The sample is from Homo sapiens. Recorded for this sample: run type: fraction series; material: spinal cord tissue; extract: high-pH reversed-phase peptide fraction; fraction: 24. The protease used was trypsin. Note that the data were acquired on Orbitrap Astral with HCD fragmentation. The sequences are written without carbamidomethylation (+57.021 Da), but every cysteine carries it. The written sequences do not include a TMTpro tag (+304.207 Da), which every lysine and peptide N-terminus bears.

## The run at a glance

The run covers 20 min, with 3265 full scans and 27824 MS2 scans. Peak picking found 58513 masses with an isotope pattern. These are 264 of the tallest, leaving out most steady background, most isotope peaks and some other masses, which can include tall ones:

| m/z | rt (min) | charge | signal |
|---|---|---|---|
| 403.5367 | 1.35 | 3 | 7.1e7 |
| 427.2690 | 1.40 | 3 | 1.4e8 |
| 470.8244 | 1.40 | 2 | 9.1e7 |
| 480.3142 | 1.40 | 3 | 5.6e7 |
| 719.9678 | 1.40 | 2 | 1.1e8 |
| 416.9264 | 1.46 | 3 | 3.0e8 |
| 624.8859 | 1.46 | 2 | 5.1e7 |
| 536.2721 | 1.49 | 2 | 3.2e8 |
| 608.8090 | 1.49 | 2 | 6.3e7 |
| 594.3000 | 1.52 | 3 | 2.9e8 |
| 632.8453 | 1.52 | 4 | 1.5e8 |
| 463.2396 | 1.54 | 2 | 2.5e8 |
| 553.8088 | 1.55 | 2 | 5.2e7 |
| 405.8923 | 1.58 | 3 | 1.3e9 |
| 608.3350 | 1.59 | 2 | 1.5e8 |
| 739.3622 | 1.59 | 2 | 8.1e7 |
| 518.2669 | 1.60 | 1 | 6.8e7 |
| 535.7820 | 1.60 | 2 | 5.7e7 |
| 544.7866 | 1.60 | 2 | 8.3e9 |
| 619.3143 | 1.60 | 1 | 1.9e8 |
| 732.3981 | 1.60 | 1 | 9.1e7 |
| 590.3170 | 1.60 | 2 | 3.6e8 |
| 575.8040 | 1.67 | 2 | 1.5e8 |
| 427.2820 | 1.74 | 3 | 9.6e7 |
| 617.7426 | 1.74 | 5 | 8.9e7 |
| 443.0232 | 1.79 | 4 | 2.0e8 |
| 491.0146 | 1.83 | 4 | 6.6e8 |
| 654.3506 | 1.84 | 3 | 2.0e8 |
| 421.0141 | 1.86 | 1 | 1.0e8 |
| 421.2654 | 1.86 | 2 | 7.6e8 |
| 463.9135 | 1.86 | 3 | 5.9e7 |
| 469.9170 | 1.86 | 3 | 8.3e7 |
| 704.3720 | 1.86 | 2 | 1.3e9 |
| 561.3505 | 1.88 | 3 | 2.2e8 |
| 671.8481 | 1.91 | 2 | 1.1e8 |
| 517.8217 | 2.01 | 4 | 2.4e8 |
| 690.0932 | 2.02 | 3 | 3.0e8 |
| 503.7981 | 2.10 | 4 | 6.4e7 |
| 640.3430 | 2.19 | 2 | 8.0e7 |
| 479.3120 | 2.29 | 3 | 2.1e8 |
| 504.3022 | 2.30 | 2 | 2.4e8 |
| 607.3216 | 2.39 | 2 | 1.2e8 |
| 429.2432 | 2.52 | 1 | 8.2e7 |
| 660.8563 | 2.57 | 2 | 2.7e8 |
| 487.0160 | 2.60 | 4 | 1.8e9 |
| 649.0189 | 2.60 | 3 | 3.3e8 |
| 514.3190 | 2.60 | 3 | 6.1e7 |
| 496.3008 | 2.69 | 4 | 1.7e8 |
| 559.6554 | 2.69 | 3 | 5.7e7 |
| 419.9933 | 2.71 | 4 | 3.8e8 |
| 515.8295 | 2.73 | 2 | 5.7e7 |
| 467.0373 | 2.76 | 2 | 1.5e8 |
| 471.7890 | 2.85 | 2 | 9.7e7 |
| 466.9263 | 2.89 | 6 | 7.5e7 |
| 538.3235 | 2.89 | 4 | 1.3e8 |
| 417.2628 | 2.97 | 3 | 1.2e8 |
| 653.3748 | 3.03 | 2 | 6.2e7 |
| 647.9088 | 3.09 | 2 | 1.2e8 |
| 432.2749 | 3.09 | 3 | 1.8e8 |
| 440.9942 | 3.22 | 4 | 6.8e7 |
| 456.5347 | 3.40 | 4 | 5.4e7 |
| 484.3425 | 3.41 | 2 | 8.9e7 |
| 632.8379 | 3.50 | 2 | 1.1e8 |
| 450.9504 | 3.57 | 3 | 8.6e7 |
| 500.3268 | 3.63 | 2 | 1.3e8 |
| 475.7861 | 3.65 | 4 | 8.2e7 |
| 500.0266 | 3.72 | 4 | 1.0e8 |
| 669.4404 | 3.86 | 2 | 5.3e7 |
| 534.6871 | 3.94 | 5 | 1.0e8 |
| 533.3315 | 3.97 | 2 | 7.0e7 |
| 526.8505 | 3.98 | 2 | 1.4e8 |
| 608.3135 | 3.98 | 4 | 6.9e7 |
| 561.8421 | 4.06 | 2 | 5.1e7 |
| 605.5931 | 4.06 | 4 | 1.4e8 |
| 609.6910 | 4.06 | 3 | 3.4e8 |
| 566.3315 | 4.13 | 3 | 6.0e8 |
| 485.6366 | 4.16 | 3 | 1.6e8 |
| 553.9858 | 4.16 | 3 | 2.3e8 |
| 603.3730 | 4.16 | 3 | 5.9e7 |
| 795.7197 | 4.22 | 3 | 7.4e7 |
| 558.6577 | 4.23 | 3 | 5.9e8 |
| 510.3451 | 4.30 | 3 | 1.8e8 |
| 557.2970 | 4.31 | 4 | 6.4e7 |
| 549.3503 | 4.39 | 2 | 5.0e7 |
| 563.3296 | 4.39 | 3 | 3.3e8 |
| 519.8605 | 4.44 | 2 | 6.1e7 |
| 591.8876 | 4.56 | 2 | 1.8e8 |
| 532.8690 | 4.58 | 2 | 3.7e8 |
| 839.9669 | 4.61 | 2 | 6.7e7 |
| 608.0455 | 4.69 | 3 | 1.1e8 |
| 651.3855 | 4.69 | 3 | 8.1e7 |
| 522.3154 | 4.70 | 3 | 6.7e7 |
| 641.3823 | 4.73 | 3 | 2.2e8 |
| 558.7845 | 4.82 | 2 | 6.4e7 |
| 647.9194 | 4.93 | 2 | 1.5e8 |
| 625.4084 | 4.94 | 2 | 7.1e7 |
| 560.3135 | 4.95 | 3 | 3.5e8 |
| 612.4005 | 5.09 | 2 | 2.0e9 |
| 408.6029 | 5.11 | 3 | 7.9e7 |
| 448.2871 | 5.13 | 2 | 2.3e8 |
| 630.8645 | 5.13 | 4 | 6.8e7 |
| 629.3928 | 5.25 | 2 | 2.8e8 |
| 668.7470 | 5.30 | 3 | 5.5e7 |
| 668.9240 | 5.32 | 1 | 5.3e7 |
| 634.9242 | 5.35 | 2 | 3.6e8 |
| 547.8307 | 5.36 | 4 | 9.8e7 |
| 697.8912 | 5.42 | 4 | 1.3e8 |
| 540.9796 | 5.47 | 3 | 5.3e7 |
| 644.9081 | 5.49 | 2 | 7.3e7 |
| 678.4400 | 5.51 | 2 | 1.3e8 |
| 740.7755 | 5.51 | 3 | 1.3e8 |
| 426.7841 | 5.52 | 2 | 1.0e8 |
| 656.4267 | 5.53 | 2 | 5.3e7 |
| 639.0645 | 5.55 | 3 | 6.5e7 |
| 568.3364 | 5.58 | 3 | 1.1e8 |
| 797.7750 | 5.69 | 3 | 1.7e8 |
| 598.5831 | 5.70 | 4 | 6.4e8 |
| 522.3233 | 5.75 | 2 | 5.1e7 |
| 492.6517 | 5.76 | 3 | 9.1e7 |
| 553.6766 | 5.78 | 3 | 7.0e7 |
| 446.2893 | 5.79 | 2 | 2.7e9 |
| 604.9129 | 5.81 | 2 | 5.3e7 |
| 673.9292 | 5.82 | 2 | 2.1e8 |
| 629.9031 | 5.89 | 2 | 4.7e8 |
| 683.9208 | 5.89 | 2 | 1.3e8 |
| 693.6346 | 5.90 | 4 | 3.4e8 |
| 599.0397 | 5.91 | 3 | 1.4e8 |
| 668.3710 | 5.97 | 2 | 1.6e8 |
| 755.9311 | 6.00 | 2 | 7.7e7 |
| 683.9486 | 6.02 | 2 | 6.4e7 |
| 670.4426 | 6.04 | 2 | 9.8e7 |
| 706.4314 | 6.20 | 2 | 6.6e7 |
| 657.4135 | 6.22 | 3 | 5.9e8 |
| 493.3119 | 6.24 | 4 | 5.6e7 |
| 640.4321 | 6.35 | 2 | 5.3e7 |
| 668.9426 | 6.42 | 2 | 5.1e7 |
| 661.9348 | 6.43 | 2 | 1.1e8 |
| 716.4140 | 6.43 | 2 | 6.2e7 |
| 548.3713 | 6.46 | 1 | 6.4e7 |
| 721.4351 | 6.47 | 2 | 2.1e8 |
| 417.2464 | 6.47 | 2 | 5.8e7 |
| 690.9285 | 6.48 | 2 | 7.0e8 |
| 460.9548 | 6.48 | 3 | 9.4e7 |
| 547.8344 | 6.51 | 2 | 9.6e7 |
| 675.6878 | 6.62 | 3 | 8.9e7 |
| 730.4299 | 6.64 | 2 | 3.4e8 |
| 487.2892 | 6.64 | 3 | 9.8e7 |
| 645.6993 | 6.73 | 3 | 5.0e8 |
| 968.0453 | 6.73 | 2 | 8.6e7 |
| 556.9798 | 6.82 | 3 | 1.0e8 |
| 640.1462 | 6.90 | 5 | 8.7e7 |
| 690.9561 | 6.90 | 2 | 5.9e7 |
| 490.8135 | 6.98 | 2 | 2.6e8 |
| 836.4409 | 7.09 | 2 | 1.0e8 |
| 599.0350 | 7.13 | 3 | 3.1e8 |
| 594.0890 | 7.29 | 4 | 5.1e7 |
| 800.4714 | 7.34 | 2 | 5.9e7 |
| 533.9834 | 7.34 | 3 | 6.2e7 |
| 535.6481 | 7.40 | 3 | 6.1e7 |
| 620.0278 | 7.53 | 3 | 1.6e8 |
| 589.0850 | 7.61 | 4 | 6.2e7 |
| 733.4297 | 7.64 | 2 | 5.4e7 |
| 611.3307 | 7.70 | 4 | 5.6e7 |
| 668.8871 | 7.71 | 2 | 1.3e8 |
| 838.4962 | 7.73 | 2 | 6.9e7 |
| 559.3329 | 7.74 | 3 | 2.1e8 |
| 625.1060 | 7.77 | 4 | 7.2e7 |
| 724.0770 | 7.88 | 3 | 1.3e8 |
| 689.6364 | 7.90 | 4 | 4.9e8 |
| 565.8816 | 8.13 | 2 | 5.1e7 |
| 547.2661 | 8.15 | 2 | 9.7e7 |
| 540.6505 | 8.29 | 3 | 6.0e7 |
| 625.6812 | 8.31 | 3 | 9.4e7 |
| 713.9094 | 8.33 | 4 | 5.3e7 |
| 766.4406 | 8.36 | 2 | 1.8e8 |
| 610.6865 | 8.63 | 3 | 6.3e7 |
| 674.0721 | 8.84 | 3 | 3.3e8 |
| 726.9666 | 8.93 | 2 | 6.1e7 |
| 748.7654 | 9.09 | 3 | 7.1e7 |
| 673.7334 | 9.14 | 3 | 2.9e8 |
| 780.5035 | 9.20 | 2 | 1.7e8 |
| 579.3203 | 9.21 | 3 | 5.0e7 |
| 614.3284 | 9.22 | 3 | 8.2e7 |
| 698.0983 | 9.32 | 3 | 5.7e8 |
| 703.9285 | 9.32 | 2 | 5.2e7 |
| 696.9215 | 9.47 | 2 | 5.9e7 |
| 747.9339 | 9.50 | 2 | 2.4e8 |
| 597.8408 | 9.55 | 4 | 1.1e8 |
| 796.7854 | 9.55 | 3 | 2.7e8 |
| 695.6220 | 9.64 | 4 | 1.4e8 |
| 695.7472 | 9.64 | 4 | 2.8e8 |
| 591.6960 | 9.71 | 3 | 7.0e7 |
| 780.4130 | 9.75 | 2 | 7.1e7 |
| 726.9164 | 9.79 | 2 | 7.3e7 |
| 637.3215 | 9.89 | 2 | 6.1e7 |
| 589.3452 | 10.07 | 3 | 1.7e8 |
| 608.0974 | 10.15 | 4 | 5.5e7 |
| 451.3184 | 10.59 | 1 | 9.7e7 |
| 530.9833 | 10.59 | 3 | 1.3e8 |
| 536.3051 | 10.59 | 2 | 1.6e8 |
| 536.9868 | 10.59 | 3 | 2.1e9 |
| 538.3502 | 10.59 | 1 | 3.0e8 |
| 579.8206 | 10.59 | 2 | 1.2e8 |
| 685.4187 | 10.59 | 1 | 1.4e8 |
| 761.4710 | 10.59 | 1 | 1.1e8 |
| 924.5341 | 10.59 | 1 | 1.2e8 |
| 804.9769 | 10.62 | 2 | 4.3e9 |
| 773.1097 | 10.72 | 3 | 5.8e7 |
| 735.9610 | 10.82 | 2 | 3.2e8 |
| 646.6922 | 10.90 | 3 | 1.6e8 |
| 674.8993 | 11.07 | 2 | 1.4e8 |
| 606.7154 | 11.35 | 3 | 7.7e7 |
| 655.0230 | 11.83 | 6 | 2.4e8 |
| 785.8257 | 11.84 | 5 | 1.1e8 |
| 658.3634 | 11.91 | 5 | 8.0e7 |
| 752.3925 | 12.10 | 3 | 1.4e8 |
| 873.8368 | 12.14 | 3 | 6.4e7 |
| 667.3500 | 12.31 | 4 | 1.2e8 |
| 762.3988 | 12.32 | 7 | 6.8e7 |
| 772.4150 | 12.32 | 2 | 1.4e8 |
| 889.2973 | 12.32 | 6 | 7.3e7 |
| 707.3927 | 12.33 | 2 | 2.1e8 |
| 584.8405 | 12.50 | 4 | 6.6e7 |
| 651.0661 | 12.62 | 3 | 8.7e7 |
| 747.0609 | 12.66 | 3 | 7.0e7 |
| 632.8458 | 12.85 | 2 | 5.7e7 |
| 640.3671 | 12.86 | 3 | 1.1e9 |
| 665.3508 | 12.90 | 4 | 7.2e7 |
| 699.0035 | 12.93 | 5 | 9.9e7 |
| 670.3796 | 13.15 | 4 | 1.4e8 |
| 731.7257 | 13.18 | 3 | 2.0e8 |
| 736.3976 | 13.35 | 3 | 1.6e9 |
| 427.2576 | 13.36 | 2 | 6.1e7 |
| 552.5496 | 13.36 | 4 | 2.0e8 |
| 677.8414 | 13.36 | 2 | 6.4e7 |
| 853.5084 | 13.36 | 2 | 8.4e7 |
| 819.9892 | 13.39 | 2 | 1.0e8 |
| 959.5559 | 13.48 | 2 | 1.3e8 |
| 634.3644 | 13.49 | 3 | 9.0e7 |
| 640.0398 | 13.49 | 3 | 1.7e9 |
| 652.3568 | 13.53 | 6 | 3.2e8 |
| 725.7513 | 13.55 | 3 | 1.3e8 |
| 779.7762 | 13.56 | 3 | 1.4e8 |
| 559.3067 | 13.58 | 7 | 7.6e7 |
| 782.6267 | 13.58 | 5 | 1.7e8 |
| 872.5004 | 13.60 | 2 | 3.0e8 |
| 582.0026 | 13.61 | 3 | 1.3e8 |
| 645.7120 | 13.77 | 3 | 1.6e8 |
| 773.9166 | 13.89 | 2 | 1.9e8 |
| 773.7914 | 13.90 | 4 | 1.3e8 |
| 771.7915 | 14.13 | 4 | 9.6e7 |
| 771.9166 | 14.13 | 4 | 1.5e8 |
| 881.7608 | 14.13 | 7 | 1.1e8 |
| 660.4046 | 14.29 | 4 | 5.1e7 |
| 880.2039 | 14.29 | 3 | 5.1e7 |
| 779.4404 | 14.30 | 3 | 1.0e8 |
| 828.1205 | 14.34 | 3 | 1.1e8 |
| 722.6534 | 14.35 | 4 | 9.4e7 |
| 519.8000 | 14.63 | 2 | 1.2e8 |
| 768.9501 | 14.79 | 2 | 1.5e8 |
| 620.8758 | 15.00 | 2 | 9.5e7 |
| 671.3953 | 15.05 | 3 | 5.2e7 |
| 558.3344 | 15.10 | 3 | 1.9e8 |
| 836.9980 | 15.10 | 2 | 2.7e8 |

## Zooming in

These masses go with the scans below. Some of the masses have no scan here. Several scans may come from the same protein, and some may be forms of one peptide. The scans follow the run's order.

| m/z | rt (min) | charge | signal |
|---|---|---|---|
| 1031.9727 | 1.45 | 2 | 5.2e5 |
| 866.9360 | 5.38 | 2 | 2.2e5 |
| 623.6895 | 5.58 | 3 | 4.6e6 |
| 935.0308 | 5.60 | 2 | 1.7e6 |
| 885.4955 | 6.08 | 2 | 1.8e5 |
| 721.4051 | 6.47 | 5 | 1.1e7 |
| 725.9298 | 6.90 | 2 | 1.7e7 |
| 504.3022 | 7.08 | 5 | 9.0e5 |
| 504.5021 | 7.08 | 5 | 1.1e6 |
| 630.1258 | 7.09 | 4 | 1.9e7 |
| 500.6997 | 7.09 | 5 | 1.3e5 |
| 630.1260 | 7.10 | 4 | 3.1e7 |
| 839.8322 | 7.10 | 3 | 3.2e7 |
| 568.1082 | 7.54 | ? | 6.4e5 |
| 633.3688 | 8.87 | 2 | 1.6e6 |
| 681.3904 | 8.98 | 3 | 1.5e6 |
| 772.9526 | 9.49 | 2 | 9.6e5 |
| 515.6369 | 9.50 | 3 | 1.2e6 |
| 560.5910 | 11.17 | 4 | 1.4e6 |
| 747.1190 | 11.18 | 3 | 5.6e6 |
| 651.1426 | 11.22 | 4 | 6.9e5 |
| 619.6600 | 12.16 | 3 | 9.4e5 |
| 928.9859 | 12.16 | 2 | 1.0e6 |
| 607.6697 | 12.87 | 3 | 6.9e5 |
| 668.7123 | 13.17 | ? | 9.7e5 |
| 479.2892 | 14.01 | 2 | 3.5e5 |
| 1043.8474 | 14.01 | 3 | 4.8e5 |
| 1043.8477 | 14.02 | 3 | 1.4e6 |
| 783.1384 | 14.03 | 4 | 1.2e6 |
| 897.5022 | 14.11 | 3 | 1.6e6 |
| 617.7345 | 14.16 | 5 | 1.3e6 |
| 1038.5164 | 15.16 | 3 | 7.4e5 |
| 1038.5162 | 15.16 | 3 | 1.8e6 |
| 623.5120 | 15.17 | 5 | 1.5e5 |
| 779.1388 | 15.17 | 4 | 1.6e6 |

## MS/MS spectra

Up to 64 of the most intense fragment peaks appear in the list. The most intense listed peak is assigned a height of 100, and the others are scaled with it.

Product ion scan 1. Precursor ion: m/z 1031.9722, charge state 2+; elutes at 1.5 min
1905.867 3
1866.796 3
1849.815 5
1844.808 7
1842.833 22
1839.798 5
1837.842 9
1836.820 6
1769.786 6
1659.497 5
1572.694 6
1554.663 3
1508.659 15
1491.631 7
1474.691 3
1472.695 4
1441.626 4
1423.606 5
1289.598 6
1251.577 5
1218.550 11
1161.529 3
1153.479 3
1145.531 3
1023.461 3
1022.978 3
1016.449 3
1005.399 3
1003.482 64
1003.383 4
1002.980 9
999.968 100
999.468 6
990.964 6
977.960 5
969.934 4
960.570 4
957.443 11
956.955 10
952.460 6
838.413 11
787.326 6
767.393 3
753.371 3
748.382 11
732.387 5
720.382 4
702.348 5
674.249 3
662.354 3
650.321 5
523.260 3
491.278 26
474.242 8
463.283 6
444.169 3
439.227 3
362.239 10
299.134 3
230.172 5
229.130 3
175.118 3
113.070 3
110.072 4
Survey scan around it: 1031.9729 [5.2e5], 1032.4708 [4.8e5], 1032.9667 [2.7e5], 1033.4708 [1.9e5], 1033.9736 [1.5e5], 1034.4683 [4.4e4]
Explained peaks:
| m/z | ion |
|---|---|
| 175.118 | y1 |
| 362.239 | b1 |
| 463.283 | a2 |
| 491.278 | b2 |
| 720.382 | a5 |
| 748.382 | b5 |
| 838.413 | y9-CH4SO |
| 952.460 | y10-CH4SO |
| 1016.449 | y10 |
| 1022.978 | prec-H2O++ |
| 1023.461 | prec-NH3++ |
| 1161.529 | b9 |
| 1218.550 | b10 |
| 1251.577 | y13-CH4SO |
| 1289.598 | b11 |
| 1441.626 | b13-H2O |
| 1554.663 | y16-H2O |
| 1572.694 | y16 |
Leading candidate: GEP(+15.99)GSP(+15.99)GENGAP(+15.99)GQM(+15.99)GPR
Conf.: very weak

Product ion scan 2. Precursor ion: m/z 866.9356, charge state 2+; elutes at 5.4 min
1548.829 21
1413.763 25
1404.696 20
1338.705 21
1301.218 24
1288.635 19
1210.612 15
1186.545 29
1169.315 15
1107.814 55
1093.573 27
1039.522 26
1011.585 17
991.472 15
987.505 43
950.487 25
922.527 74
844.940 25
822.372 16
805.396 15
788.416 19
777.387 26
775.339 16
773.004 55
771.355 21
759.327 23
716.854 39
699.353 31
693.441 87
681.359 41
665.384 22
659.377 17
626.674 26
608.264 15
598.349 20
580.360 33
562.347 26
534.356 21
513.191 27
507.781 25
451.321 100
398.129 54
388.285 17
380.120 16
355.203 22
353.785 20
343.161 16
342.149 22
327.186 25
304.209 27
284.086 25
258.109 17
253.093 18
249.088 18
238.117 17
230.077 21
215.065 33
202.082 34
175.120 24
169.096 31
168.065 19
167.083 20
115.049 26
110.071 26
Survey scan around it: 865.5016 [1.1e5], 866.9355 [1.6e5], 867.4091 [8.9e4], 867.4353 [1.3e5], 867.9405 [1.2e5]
Explained peaks: no ion series assigned
Leading candidate: no reliable match

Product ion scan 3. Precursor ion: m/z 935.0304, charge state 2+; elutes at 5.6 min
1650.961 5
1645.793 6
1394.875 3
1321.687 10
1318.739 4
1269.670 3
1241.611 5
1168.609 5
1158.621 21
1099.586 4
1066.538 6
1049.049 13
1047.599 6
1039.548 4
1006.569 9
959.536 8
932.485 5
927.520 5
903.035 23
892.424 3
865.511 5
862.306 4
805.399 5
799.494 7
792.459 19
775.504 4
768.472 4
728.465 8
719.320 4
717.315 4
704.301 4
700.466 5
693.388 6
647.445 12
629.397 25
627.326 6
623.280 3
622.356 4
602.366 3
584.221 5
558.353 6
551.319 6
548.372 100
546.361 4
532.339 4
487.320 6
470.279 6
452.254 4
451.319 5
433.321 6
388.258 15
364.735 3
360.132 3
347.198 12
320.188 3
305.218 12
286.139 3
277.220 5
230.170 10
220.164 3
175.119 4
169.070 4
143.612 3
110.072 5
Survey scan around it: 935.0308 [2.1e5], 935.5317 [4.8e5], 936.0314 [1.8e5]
Explained peaks:
| m/z | ion |
|---|---|
| 360.132 | internal-CAQ |
| 451.319 | y1 |
| 452.254 | b1 |
| 487.320 | b2-CH4SO |
| 548.372 | y2 |
| 551.319 | b2 |
| 558.353 | b3-CH4SO |
| 622.356 | b3 |
| 629.397 | b4-CH4SO |
| 647.445 | y3 |
| 693.388 | b4 |
| 728.465 | b5-CH4SO |
| 775.504 | y4 |
| 792.459 | b5 |
| 799.494 | b6-CH4SO |
| 903.035 | prec-CH4SO++ |
| 959.536 | b7-CH4SO |
| 1006.569 | y6 |
| 1158.621 | b9-CH4SO |
| 1318.739 | y10 |
| 1321.687 | b10 |
Leading candidate: M(+15.99)VAAVACAQVPK
Conf.: very strong

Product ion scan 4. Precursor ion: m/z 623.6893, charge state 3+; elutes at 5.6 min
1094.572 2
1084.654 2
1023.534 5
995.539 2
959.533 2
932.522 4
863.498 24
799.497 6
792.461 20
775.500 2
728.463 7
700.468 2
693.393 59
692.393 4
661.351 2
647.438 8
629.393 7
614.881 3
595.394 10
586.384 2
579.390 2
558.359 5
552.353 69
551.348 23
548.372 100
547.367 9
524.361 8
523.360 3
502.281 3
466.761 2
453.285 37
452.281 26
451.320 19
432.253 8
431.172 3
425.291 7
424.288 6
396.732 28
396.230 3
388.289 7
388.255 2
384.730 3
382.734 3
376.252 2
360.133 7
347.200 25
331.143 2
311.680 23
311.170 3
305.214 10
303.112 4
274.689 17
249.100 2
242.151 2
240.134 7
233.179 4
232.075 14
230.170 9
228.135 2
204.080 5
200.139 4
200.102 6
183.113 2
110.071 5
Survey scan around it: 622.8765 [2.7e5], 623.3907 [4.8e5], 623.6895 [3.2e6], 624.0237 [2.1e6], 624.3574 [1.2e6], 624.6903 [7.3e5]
Same neutral mass as scan 3, in a different charge state and at about the same time. The peaks in common include scan 3's b4, b5, y1, y2, y3 and y4.
Explained peaks:
| m/z | ion |
|---|---|
| 242.151 | internal-VAA |
| 274.689 | y2++ |
| 303.112 | internal-ACA |
| 305.214 | tag ion |
| 331.143 | internal-VAC |
| 360.133 | internal-CAQ |
| 388.255 | y4++ |
| 431.172 | internal-ACAQ |
| 451.320 | y1 |
| 548.372 | y2 |
| 558.359 | b3-CH4SO |
| 629.393 | b4-CH4SO |
| 647.438 | y3 |
| 693.393 | b4 |
| 728.463 | b5-CH4SO |
| 775.500 | y4 |
| 792.461 | b5 |
| 799.497 | b6-CH4SO |
| 863.498 | b6 |
| 959.533 | b7-CH4SO |
| 995.539 | a7 |
| 1023.534 | b7 |
| 1094.572 | b8 |
Leading candidate: M(+15.99)VAAVACAQVPK
Conf.: very strong

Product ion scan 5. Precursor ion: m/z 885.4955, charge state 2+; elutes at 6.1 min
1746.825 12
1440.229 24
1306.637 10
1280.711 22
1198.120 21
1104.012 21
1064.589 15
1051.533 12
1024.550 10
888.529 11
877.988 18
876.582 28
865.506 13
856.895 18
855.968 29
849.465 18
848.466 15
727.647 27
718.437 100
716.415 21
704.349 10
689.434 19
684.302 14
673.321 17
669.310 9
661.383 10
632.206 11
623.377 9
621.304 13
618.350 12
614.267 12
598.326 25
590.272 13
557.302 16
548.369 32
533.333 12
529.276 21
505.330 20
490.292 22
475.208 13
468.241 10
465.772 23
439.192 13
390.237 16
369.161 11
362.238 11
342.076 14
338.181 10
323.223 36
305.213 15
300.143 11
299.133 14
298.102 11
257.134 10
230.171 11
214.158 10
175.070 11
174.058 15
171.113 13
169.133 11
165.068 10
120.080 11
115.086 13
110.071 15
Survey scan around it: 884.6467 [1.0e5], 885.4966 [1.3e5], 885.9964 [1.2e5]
Explained peaks:
| m/z | ion |
|---|---|
| 120.080 | immonium F |
| 305.213 | tag ion |
| 362.238 | b1 |
| 490.292 | b2 |
| 533.333 | a3 |
| 548.369 | y2 |
| 618.350 | b4 |
| 718.437 | y4 |
| 848.466 | b6 |
| 865.506 | y5 |
Leading candidate: GQAGVMGFP(+15.99)GPK
Conf.: moderate

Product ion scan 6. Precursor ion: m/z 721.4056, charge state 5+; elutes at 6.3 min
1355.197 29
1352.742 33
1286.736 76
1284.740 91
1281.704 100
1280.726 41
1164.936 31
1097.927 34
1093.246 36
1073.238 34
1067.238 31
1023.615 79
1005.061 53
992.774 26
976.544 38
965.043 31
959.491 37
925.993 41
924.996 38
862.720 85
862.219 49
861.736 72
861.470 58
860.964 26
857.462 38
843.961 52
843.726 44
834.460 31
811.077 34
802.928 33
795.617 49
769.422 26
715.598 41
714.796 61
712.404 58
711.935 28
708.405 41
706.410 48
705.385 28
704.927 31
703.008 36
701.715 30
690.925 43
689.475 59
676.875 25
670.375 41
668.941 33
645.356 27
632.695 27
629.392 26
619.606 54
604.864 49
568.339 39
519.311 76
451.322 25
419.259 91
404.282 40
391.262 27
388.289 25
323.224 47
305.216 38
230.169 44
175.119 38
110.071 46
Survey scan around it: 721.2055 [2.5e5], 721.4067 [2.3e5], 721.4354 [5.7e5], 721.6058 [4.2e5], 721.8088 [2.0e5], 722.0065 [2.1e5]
Explained peaks:
| m/z | ion |
|---|---|
| 175.119 | y1 |
| 305.216 | tag ion |
| 861.470 | b6-H2O |
| 1284.740 | y23++ |
Leading candidate: ASSESLRLILVVFLGGCTFSEISALRFLGR
Conf.: very weak
Alternative assignments: EKVEN(+0.98)GSETGPLPPELQPLLEGEVK, very weak; EKVENGSETGPLPPELQPLLEGEVK selected as M+1, very weak

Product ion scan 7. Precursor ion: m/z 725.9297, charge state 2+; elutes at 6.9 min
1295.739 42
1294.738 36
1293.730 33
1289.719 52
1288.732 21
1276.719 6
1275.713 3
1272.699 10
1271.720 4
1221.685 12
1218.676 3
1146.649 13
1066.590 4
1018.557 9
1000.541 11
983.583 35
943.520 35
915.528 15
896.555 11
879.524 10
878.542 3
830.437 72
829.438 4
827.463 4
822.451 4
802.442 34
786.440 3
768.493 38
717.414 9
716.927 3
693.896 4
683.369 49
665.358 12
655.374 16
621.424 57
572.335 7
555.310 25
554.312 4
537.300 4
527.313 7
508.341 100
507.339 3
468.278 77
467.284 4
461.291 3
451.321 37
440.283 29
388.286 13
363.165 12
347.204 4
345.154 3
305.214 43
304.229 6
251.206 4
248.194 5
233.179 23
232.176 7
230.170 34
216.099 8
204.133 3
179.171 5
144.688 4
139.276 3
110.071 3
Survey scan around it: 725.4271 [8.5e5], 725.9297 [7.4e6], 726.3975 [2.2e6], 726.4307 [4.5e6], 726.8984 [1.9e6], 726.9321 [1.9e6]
Explained peaks:
| m/z | ion |
|---|---|
| 216.099 | internal-SQ |
| 305.214 | tag ion |
| 345.154 | internal-SQF-H2O |
| 363.165 | internal-SQF |
| 440.283 | a1 |
| 451.321 | y1 |
| 468.278 | b1 |
| 508.341 | y2 |
| 527.313 | a2 |
| 537.300 | b2-H2O |
| 555.310 | b2 |
| 621.424 | y3 |
| 655.374 | a3 |
| 665.358 | b3-H2O |
| 683.369 | b3 |
| 716.927 | prec-H2O++ |
| 717.414 | prec-NH3++ |
| 768.493 | y4 |
| 802.442 | a4 |
| 830.437 | b4 |
| 879.524 | y5-NH3 |
| 896.555 | y5 |
| 915.528 | a5 |
| 943.520 | b5 |
| 983.583 | y6 |
| 1000.541 | b6 |
Leading candidate: YSQFLGK
Conf.: very strong

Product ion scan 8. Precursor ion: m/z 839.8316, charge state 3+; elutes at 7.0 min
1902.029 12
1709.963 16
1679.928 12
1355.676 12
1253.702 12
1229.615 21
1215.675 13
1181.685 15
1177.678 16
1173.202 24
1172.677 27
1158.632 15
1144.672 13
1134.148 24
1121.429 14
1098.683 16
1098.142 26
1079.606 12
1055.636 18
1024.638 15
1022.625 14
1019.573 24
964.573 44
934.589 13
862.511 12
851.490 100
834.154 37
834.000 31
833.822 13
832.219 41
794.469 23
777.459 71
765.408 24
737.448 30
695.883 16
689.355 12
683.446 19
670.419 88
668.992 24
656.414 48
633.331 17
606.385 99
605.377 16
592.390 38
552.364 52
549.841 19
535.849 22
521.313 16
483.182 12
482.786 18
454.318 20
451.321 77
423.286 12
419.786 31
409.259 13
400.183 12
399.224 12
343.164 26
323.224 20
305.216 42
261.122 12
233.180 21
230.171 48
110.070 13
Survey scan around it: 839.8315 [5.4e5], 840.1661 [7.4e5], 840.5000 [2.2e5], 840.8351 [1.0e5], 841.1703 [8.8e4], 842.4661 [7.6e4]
Explained peaks:
| m/z | ion |
|---|---|
| 261.122 | internal-PY |
| 305.216 | tag ion |
| 419.786 | b2++ |
| 451.321 | y1 |
| 482.786 | y7++ |
| 549.841 | b4++ |
| 552.364 | y2 |
| 606.385 | b5++ |
| 670.419 | b6++ |
| 737.448 | y4 |
| 777.459 | b8++ |
| 794.469 | y5 |
| 833.822 | prec-H2O+++ |
| 834.000 | b9++ |
| 834.154 | prec-NH3+++ |
| 851.490 | y6 |
| 862.511 | b10++ |
| 964.573 | y7 |
| 1079.606 | y8 |
| 1098.683 | b4 |
| 1679.928 | y13 |
Leading candidate: TKPYIQVDIGGGQTK
Conf.: very strong

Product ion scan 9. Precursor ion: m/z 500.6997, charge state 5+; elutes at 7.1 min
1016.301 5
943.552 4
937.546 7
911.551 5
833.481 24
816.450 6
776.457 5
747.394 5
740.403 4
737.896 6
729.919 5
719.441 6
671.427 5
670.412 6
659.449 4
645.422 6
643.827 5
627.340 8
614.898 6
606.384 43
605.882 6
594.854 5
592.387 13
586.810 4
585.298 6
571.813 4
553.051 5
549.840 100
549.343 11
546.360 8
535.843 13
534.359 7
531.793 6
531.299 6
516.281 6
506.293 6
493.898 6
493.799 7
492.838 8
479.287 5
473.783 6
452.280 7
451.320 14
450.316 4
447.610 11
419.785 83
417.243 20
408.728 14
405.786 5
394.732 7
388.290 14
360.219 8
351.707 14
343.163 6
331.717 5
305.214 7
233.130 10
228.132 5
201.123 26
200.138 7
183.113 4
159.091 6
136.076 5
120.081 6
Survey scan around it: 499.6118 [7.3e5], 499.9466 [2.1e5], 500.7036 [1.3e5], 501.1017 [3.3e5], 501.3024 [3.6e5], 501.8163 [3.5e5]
Compared with scan 8, this peptide measures about 18.01 Da lighter. The peaks in common include scan 8's b2++, b4++, b5++, b6++ and y1. Shifted by that mass, divided by the ion's charge: scan 8's y2 to 534.359, y4 to 719.441, y5 to 776.457, y6 to 833.481, y7++ to 473.783.
Explained peaks:
| m/z | ion |
|---|---|
| 136.076 | immonium Y |
| 200.138 | internal-QV-CO |
| 228.132 | internal-QV |
| 305.214 | tag ion |
| 331.717 | y3++ |
| 343.163 | internal-QVD |
| 351.707 | y4-NH3++ |
| 360.219 | y4++ |
| 408.728 | y6-NH3++ |
| 417.243 | y6++ |
| 419.785 | b2++ |
| 451.320 | y1 |
| 473.783 | y7++ |
| 531.299 | y8++ |
| 534.359 | y2 |
| 549.840 | b4++ |
| 606.384 | b5++ |
| 670.412 | b6++ |
| 719.441 | y4 |
| 776.457 | y5 |
| 816.450 | y6-NH3 |
| 833.481 | y6 |
Leading candidate: TKPYIQVDIGGGQT(-18.01)K
Conf.: strong

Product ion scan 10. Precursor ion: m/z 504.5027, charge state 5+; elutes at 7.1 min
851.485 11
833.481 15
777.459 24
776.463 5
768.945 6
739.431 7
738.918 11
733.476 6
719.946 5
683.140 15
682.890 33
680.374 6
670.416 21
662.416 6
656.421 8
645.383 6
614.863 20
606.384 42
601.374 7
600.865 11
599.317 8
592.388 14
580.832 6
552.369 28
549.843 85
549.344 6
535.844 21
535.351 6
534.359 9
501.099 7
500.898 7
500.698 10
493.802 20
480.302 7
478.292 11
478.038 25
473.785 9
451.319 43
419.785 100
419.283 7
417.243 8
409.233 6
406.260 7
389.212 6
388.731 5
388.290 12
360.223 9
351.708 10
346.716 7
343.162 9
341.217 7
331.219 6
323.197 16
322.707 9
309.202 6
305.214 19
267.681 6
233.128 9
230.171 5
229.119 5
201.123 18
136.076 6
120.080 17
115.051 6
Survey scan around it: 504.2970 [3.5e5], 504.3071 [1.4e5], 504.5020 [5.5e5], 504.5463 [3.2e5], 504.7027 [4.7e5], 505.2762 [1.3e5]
Explained peaks:
| m/z | ion |
|---|---|
| 115.051 | internal-GG |
| 136.076 | immonium Y |
| 201.123 | internal-DI-CO |
| 229.119 | internal-DI |
| 267.681 | y2-H2O++ |
| 305.214 | tag ion |
| 341.217 | internal-IQV |
| 343.162 | internal-QVD |
| 360.223 | y4-H2O++ |
| 388.731 | y5-H2O++ |
| 406.260 | b1 |
| 417.243 | y6-H2O++ |
| 419.785 | b2++ |
| 451.319 | y1 |
| 473.785 | y7-H2O++ |
| 500.698 | prec-H2O^5 |
| 500.898 | prec-NH3^5 |
| 501.099 | prec-NH3^5 isotope |
| 534.359 | y2-H2O |
| 549.843 | b4++ |
| 552.369 | y2 |
| 580.832 | y9-H2O++ |
| 606.384 | b5++ |
| 662.416 | y3-H2O |
| 670.416 | b6++ |
| 719.946 | b7++ |
| 768.945 | b8-NH3++ |
| 776.463 | y5-H2O |
| 777.459 | b8++ |
| 833.481 | y6-H2O |
| 851.485 | y6 |
Leading candidate: TKPYIQVDIGGGQTK selected as M+1
Conf.: very strong

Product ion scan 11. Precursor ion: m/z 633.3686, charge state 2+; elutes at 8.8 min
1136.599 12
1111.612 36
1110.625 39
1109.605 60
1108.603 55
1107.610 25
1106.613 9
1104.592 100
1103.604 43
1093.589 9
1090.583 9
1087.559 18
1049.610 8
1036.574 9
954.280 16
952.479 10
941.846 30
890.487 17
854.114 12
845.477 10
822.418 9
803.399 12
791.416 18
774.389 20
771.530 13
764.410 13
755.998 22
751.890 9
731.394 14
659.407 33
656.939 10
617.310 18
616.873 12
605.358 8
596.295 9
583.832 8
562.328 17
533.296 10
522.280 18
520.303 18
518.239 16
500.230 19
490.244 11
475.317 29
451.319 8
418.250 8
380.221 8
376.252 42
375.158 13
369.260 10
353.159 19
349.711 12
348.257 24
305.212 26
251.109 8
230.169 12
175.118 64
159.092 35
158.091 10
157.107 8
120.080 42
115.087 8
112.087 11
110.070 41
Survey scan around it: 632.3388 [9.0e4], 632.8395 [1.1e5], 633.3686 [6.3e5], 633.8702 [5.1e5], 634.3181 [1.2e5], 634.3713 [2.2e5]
Explained peaks:
| m/z | ion |
|---|---|
| 112.087 | immonium R-NH3 |
| 120.080 | immonium F |
| 157.107 | y1-H2O |
| 158.091 | y1-NH3 |
| 159.092 | immonium W |
| 175.118 | y1 |
| 305.212 | tag ion |
| 348.257 | a1 |
| 376.252 | b1 |
| 475.317 | b2 |
| 518.239 | internal-PSWF |
| 617.310 | internal-PSWFV |
| 659.407 | b4 |
| 774.389 | y6-NH3 |
| 791.416 | y6 |
| 845.477 | b5 |
| 890.487 | y7 |
Leading candidate: AVPSWFVR
Conf.: strong

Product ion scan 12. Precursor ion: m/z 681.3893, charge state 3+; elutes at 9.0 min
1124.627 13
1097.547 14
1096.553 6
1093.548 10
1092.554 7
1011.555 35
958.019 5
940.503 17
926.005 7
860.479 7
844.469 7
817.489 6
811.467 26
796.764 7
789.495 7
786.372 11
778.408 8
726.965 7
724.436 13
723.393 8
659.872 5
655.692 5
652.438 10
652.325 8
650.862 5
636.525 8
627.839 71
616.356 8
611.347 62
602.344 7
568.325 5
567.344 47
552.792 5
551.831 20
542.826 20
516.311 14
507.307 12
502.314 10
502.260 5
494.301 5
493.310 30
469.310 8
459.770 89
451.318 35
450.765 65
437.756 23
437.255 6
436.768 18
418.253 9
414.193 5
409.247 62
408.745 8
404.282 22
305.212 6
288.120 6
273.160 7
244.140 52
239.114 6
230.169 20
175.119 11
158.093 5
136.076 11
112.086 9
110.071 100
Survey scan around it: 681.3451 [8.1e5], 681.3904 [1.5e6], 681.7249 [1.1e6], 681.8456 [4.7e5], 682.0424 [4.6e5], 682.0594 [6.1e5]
Explained peaks:
| m/z | ion |
|---|---|
| 110.071 | immonium H |
| 136.076 | immonium Y |
| 239.114 | internal-HT |
| 288.120 | internal-AES |
| 305.212 | tag ion |
| 404.282 | b1 |
| 409.247 | b4++ |
| 450.765 | b5-H2O++ |
| 451.318 | y1 |
| 459.770 | b5++ |
| 507.307 | b6-H2O++ |
| 516.311 | b6++ |
| 542.826 | b7-H2O++ |
| 551.831 | b7++ |
| 567.344 | b2 |
| 611.347 | y2 |
| 616.356 | b8++ |
| 650.862 | b9-H2O++ |
| 652.438 | a3 |
| 659.872 | b9++ |
| 724.436 | y3 |
| 789.495 | a4 |
| 811.467 | y4 |
| 817.489 | b4 |
| 940.503 | y5 |
| 1011.555 | y6 |
| 1124.627 | y7 |
Leading candidate: VYLHTLAESICK
Conf.: very strong

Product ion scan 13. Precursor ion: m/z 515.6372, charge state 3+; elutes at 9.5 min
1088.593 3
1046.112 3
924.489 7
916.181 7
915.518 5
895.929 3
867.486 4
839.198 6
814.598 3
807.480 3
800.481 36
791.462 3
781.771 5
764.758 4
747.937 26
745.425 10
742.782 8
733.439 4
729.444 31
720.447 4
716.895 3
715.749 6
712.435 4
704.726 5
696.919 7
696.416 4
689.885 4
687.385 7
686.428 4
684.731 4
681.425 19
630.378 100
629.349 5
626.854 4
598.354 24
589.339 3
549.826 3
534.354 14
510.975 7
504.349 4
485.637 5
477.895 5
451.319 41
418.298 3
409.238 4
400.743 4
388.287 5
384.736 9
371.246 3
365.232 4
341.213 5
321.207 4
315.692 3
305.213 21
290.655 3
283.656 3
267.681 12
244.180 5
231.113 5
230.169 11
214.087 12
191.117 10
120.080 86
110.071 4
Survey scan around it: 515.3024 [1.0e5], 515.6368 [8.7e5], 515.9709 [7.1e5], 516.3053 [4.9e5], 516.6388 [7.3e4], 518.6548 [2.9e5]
Explained peaks:
| m/z | ion |
|---|---|
| 120.080 | immonium F |
| 305.213 | tag ion |
| 451.319 | y1 |
| 534.354 | y2-CH4SO |
| 598.354 | y2 |
| 630.378 | b3 |
| 681.425 | y3-CH4SO |
| 729.444 | b4 |
| 745.425 | y3 |
| 800.481 | b5 |
| 915.518 | y5 |
Leading candidate: PLDVAFM(+15.99)K
Conf.: very strong

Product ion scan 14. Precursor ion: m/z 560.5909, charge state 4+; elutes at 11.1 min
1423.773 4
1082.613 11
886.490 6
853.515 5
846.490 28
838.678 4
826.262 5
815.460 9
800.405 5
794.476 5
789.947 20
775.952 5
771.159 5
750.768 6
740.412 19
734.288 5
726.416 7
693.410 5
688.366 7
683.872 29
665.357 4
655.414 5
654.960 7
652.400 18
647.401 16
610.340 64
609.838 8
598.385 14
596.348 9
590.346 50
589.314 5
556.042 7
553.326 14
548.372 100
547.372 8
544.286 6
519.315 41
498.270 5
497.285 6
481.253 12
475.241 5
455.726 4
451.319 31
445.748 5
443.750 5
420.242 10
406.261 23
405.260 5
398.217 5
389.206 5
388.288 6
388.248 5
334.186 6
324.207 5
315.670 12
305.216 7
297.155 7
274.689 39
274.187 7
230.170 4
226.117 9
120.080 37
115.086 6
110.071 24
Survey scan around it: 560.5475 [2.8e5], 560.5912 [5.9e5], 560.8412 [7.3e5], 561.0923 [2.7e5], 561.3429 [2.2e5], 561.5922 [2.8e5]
Explained peaks:
| m/z | ion |
|---|---|
| 110.071 | immonium H |
| 120.080 | immonium F |
| 226.117 | internal-PQ |
| 274.689 | y2++ |
| 297.155 | internal-APQ |
| 305.216 | tag ion |
| 334.186 | internal-PVH |
| 398.217 | internal-HFL |
| 420.242 | b1 |
| 451.319 | y1 |
| 481.253 | internal-PVHF |
| 497.285 | internal-VHFL |
| 519.315 | b2 |
| 548.372 | y2 |
| 590.346 | b3 |
| 610.340 | b9++ |
| 683.872 | b10++ |
| 693.410 | internal-PVHFLV |
| 740.412 | b11++ |
| 789.947 | b12++ |
| 815.460 | b5 |
| 846.490 | b13++ |
| 886.490 | b6 |
| 1082.613 | b8 |
Leading candidate: DVAPQAPVHFLVIPK
Conf.: very strong

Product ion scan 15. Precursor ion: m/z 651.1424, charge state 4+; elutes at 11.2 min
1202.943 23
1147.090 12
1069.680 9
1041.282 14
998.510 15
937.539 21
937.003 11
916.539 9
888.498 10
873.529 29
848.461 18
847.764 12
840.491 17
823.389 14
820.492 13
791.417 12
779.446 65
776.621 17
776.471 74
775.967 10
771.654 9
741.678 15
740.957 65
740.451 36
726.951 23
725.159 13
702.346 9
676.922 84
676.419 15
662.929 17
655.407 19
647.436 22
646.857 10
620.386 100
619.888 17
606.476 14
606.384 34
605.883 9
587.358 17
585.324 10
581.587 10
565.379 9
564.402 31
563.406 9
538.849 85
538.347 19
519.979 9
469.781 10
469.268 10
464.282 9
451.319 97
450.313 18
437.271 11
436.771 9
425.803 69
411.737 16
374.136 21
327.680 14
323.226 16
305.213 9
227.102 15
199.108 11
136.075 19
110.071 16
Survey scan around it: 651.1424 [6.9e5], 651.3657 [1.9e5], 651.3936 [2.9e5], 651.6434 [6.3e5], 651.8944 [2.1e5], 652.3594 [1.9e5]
Explained peaks:
| m/z | ion |
|---|---|
| 136.075 | immonium Y |
| 199.108 | internal-PE-CO |
| 227.102 | internal-PE |
| 305.213 | tag ion |
| 374.136 | internal-PEM(+15.99) |
| 411.737 | y4-H2O++ |
| 425.803 | b2++ |
| 437.271 | y5-CH4SO++ |
| 451.319 | y1 |
| 469.268 | y5++ |
| 538.849 | b4++ |
| 564.402 | y2 |
| 620.386 | b5++ |
| 647.436 | y3-CH4SO |
| 676.922 | b6++ |
| 702.346 | internal-PEYLQA |
| 740.957 | b7++ |
| 776.471 | b8++ |
| 840.491 | y4 |
| 873.529 | y5-CH4SO |
| 937.539 | y5 |
Leading candidate: LKPEYLQALPEM(+15.99)LK
Conf.: very strong

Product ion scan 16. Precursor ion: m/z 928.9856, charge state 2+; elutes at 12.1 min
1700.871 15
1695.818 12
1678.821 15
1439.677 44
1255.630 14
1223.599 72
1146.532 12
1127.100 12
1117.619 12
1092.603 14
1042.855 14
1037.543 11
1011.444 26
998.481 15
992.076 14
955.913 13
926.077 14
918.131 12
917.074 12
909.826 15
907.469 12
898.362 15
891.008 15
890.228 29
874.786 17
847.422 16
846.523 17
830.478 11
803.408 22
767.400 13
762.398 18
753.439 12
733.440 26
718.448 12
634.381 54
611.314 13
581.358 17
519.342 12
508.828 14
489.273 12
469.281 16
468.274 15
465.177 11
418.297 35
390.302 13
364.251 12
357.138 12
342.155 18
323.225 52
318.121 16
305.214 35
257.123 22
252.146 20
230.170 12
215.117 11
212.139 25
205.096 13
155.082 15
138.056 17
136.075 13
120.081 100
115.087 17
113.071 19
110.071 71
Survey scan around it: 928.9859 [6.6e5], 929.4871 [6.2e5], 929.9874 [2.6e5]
Explained peaks:
| m/z | ion |
|---|---|
| 120.081 | immonium F |
| 305.214 | tag ion |
| 318.121 | y2-NH3 |
| 390.302 | a1 |
| 418.297 | b1 |
| 519.342 | b2 |
| 733.440 | b4 |
| 846.523 | b5 |
| 898.362 | y7 |
| 1011.444 | y8 |
| 1223.599 | y10 |
| 1439.677 | y12 |
Leading candidate: ITDVIIGFQACCR
Conf.: very strong

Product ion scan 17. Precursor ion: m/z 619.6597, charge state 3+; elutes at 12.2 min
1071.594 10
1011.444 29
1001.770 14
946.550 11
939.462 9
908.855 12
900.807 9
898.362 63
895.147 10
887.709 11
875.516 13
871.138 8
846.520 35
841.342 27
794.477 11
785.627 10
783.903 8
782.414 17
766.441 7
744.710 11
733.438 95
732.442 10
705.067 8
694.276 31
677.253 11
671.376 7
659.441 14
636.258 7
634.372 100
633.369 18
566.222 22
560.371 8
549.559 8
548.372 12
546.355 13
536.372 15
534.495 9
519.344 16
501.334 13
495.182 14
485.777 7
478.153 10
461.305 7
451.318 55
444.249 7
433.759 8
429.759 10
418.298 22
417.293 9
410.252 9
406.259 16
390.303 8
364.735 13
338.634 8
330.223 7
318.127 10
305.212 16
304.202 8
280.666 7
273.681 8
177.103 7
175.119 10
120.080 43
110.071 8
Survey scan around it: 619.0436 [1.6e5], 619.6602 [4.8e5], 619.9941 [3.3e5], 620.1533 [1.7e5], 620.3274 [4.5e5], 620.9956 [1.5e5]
Same neutral mass as scan 16, in a different charge state and at about the same time. Shared peaks include scan 16's b1, b2, b4, b5, y7 and y8.
Explained peaks:
| m/z | ion |
|---|---|
| 120.080 | immonium F |
| 175.119 | y1 |
| 305.212 | tag ion |
| 318.127 | y2-NH3 |
| 390.303 | a1 |
| 418.298 | b1 |
| 478.153 | y3-NH3 |
| 495.182 | y3 |
| 501.334 | b2-H2O |
| 519.344 | b2 |
| 566.222 | y4 |
| 634.372 | b3 |
| 677.253 | y5-NH3 |
| 694.276 | y5 |
| 733.438 | b4 |
| 841.342 | y6 |
| 846.520 | b5 |
| 898.362 | y7 |
| 1011.444 | y8 |
Leading candidate: ITDVIIGFQACCR
Conf.: very strong

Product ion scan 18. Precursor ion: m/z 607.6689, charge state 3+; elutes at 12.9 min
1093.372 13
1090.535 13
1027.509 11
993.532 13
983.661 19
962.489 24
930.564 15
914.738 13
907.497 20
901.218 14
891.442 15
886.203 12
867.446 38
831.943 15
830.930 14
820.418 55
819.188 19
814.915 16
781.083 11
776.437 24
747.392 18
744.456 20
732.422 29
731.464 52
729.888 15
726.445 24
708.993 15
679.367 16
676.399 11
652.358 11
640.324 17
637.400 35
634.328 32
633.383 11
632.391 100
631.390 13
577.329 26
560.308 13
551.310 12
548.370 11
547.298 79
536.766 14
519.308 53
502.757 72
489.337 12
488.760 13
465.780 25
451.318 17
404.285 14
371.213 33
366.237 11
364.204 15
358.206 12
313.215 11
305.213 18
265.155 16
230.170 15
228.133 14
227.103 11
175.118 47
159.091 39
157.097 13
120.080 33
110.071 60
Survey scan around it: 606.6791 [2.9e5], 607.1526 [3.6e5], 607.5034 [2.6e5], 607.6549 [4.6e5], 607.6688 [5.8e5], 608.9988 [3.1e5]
Explained peaks:
| m/z | ion |
|---|---|
| 120.080 | immonium F |
| 159.091 | immonium W |
| 175.118 | y1 |
| 305.213 | tag ion |
| 404.285 | b1 |
| 519.308 | b2 |
| 536.766 | y9-H2O++ |
| 547.298 | y4 |
| 632.391 | b3 |
| 634.328 | y5 |
| 731.464 | b4 |
| 820.418 | y6 |
| 891.442 | y7 |
| 930.564 | b6 |
| 962.489 | y8 |
| 1090.535 | y9 |
Leading candidate: VDIVQAAWSPFQR
Conf.: very strong

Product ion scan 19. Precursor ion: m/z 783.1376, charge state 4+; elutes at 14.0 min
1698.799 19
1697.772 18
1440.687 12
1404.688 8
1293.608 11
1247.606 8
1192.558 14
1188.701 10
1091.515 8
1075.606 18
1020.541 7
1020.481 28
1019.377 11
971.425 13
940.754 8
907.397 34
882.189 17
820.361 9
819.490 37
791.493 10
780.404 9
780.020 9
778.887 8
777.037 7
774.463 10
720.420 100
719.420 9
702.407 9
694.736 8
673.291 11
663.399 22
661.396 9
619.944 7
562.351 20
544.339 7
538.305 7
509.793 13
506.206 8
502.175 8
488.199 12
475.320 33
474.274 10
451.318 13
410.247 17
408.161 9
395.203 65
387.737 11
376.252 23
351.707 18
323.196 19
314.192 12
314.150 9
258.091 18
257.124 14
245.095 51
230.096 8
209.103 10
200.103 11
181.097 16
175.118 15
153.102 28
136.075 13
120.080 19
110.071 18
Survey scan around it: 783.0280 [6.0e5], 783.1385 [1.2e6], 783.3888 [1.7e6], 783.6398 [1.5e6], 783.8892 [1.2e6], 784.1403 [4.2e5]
Explained peaks:
| m/z | ion |
|---|---|
| 120.080 | immonium F |
| 136.075 | immonium Y |
| 175.118 | y1 |
| 200.103 | internal-QA |
| 230.096 | internal-PC-CO |
| 245.095 | internal-PM(+15.99) |
| 257.124 | internal-QAG |
| 258.091 | internal-PC |
| 376.252 | b1 |
| 395.203 | y3 |
| 475.320 | b2 |
| 502.175 | internal-PM(+15.99)PC |
| 506.206 | internal-PCFT |
| 544.339 | b3-H2O |
| 562.351 | b3 |
| 663.399 | b4 |
| 673.291 | y5 |
| 702.407 | b5-H2O |
| 720.420 | b5 |
| 778.887 | prec-NH3++++ |
| 791.493 | a6 |
| 819.490 | b6 |
| 820.361 | y6 |
| 907.397 | y7 |
| 971.425 | y16++ |
| 1020.481 | y8 |
| 1075.606 | b9 |
| 1091.515 | y9 |
| 1188.701 | b10 |
| 1192.558 | y10 |
| 1293.608 | y11 |
| 1440.687 | y12 |
| 1697.772 | y14 |
Leading candidate: AVSTGVQAGIPM(+15.99)PCFTTALSFYDGYR
Conf.: very strong

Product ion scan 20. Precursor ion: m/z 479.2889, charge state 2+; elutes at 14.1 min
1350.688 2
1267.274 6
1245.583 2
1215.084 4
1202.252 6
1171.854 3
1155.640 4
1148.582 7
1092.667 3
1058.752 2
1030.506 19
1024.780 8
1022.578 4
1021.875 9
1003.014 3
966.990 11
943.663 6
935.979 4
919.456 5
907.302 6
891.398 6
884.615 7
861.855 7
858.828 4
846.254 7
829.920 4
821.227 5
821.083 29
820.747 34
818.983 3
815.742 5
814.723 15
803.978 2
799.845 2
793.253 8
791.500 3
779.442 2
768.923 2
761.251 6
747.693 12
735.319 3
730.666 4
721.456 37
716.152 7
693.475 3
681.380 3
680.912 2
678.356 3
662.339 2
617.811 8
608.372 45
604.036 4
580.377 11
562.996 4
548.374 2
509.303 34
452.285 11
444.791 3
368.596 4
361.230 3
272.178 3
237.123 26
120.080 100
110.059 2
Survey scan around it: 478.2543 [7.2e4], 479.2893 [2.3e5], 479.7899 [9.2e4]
Explained peaks: no ion series assigned
Leading candidate: not identified

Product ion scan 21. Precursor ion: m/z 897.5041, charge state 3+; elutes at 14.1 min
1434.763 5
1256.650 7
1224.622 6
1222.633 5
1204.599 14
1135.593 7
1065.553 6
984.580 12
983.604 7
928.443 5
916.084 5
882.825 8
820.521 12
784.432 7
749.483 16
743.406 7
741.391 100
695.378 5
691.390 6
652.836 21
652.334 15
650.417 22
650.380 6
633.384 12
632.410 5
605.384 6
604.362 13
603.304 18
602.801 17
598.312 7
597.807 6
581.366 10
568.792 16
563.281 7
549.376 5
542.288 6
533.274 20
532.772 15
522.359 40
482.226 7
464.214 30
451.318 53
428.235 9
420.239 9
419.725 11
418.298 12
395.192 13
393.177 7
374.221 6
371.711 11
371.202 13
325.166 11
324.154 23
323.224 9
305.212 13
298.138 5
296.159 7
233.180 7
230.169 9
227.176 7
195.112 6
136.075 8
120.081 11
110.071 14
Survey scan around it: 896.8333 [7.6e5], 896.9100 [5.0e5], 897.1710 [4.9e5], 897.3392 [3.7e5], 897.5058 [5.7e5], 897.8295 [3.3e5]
Explained peaks:
| m/z | ion |
|---|---|
| 136.075 | immonium Y |
| 298.138 | internal-PEA |
| 305.212 | tag ion |
| 324.154 | internal-PPE |
| 393.177 | internal-ASYA |
| 395.192 | internal-PPEA |
| 418.298 | b1 |
| 451.318 | y1 |
| 482.226 | internal-PPEAS |
| 522.359 | y2 |
| 581.366 | b2 |
| 632.410 | y3-H2O |
| 633.384 | y3-NH3 |
| 650.417 | y3 |
| 741.391 | b3 |
| 749.483 | y4 |
| 820.521 | y5 |
| 983.604 | y6 |
| 1135.593 | b7 |
| 1204.599 | b8-H2O |
| 1222.633 | b8 |
| 1434.763 | b10 |
Leading candidate: IYCPPEASVLLASYAVQAK selected as M+2
Conf.: very strong

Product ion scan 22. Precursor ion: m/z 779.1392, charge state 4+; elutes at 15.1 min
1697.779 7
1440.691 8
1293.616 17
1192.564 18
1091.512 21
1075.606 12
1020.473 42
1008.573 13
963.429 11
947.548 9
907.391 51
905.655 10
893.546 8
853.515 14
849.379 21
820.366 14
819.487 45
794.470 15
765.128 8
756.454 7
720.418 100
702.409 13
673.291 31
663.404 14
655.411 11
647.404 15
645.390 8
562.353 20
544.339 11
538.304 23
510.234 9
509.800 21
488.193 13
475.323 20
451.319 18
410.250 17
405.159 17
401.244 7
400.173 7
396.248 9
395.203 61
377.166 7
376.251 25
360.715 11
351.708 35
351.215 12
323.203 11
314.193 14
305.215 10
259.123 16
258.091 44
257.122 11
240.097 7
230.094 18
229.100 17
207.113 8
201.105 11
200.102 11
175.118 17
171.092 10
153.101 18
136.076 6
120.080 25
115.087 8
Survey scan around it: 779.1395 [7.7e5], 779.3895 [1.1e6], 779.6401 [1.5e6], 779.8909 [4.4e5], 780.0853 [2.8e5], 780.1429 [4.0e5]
Against scan 19, the neutral mass is about 15.99 Da lighter. Recurring here: that scan's y6, y7, y8, y9, y10, y11, y12 and y14. Moved by the same mass, divided by the ion's charge: that scan's y16++ to 963.429.
Explained peaks:
| m/z | ion |
|---|---|
| 120.080 | immonium F |
| 136.076 | immonium Y |
| 175.118 | y1 |
| 200.102 | internal-QA |
| 201.105 | internal-PM-CO |
| 229.100 | internal-PM |
| 230.094 | internal-PC-CO |
| 257.122 | internal-QAG |
| 258.091 | internal-PC |
| 305.215 | tag ion |
| 376.251 | b1 |
| 395.203 | y3 |
| 405.159 | internal-PCF |
| 475.323 | b2 |
| 510.234 | y4 |
| 544.339 | b3-H2O |
| 562.353 | b3 |
| 645.390 | b4-H2O |
| 663.404 | b4 |
| 673.291 | y5 |
| 702.409 | b5-H2O |
| 720.418 | b5 |
| 819.487 | b6 |
| 820.366 | y6 |
| 849.379 | y14++ |
| 907.391 | y7 |
| 947.548 | b7 |
| 963.429 | y16++ |
| 1020.473 | y8 |
| 1075.606 | b9 |
| 1091.512 | y9 |
| 1192.564 | y10 |
| 1293.616 | y11 |
| 1440.691 | y12 |
| 1697.779 | y14 |
Leading candidate: AVSTGVQAGIPMPCFTTALSFYDGYR
Conf.: very strong

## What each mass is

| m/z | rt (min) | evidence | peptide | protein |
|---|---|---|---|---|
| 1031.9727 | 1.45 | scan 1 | GEP(+15.99)GSP(+15.99)GENGAP(+15.99)GQM(+15.99)GPR (only a guess) | COL1A1, if the peptide is right |
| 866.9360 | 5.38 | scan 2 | no label | - |
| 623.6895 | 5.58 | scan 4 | M(+15.99)VAAVACAQVPK | MCCC2 |
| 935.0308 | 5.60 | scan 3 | M(+15.99)VAAVACAQVPK | MCCC2 |
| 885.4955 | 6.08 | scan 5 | GQAGVMGFP(+15.99)GPK (uncertain) | COL1A1, if the peptide is right |
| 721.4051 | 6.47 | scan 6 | ASSESLRLILVVFLGGCTFSEISALRFLGR (only a guess) | - |
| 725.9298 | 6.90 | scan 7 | YSQFLGK | GSTM2 |
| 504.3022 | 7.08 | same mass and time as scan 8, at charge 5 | TKPYIQVDIGGGQTK | HSPA5 |
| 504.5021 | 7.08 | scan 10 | TKPYIQVDIGGGQTK selected as M+1 | HSPA5 |
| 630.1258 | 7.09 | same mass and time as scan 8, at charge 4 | TKPYIQVDIGGGQTK | HSPA5 |
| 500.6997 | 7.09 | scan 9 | TKPYIQVDIGGGQT(-18.01)K | HSPA5 |
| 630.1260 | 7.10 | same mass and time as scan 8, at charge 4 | TKPYIQVDIGGGQTK | HSPA5 |
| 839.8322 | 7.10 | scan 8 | TKPYIQVDIGGGQTK | HSPA5 |
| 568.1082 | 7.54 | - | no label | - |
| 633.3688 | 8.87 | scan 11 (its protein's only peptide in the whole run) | AVPSWFVR | IARS1 (rests on one peptide) |
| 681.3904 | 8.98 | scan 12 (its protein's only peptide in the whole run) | VYLHTLAESICK | GUCY1A1 (rests on one peptide) |
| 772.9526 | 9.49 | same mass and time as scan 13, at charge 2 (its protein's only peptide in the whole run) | PLDVAFM(+15.99)K | SEPTIN2 (rests on one peptide) |
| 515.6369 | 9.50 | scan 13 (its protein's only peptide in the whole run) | PLDVAFM(+15.99)K | SEPTIN2 (rests on one peptide) |
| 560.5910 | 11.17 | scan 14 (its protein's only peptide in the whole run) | DVAPQAPVHFLVIPK | HINT2 (rests on one peptide) |
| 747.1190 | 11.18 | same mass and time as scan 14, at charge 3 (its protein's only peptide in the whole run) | DVAPQAPVHFLVIPK | HINT2 (rests on one peptide) |
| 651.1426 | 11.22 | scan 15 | LKPEYLQALPEM(+15.99)LK | GSTM2 |
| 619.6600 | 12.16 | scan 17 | ITDVIIGFQACCR | MYH9 |
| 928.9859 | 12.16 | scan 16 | ITDVIIGFQACCR | MYH9 |
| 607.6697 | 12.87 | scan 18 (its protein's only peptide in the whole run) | VDIVQAAWSPFQR | GGCX (rests on one peptide) |
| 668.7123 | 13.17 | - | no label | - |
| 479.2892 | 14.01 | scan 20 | no label | - |
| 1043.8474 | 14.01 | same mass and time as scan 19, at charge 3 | AVSTGVQAGIPM(+15.99)PCFTTALSFYDGYR | PGD |
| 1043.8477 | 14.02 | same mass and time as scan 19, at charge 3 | AVSTGVQAGIPM(+15.99)PCFTTALSFYDGYR | PGD |
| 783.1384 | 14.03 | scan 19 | AVSTGVQAGIPM(+15.99)PCFTTALSFYDGYR | PGD |
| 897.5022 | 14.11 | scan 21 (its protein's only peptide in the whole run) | IYCPPEASVLLASYAVQAK selected as M+2 | NF2 (rests on one peptide) |
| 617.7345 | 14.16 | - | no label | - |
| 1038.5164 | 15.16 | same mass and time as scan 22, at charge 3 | AVSTGVQAGIPMPCFTTALSFYDGYR | PGD |
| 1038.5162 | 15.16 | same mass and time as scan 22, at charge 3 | AVSTGVQAGIPMPCFTTALSFYDGYR | PGD |
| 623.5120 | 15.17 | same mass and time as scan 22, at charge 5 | AVSTGVQAGIPMPCFTTALSFYDGYR | PGD |
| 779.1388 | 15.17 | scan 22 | AVSTGVQAGIPMPCFTTALSFYDGYR | PGD |

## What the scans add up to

- Scans 7 and 15: 2 peptides of Glutathione S-transferase Mu 2 (GSTM2, P28161). These scans cover residues 123-136 and 138-144 of its 218 residues.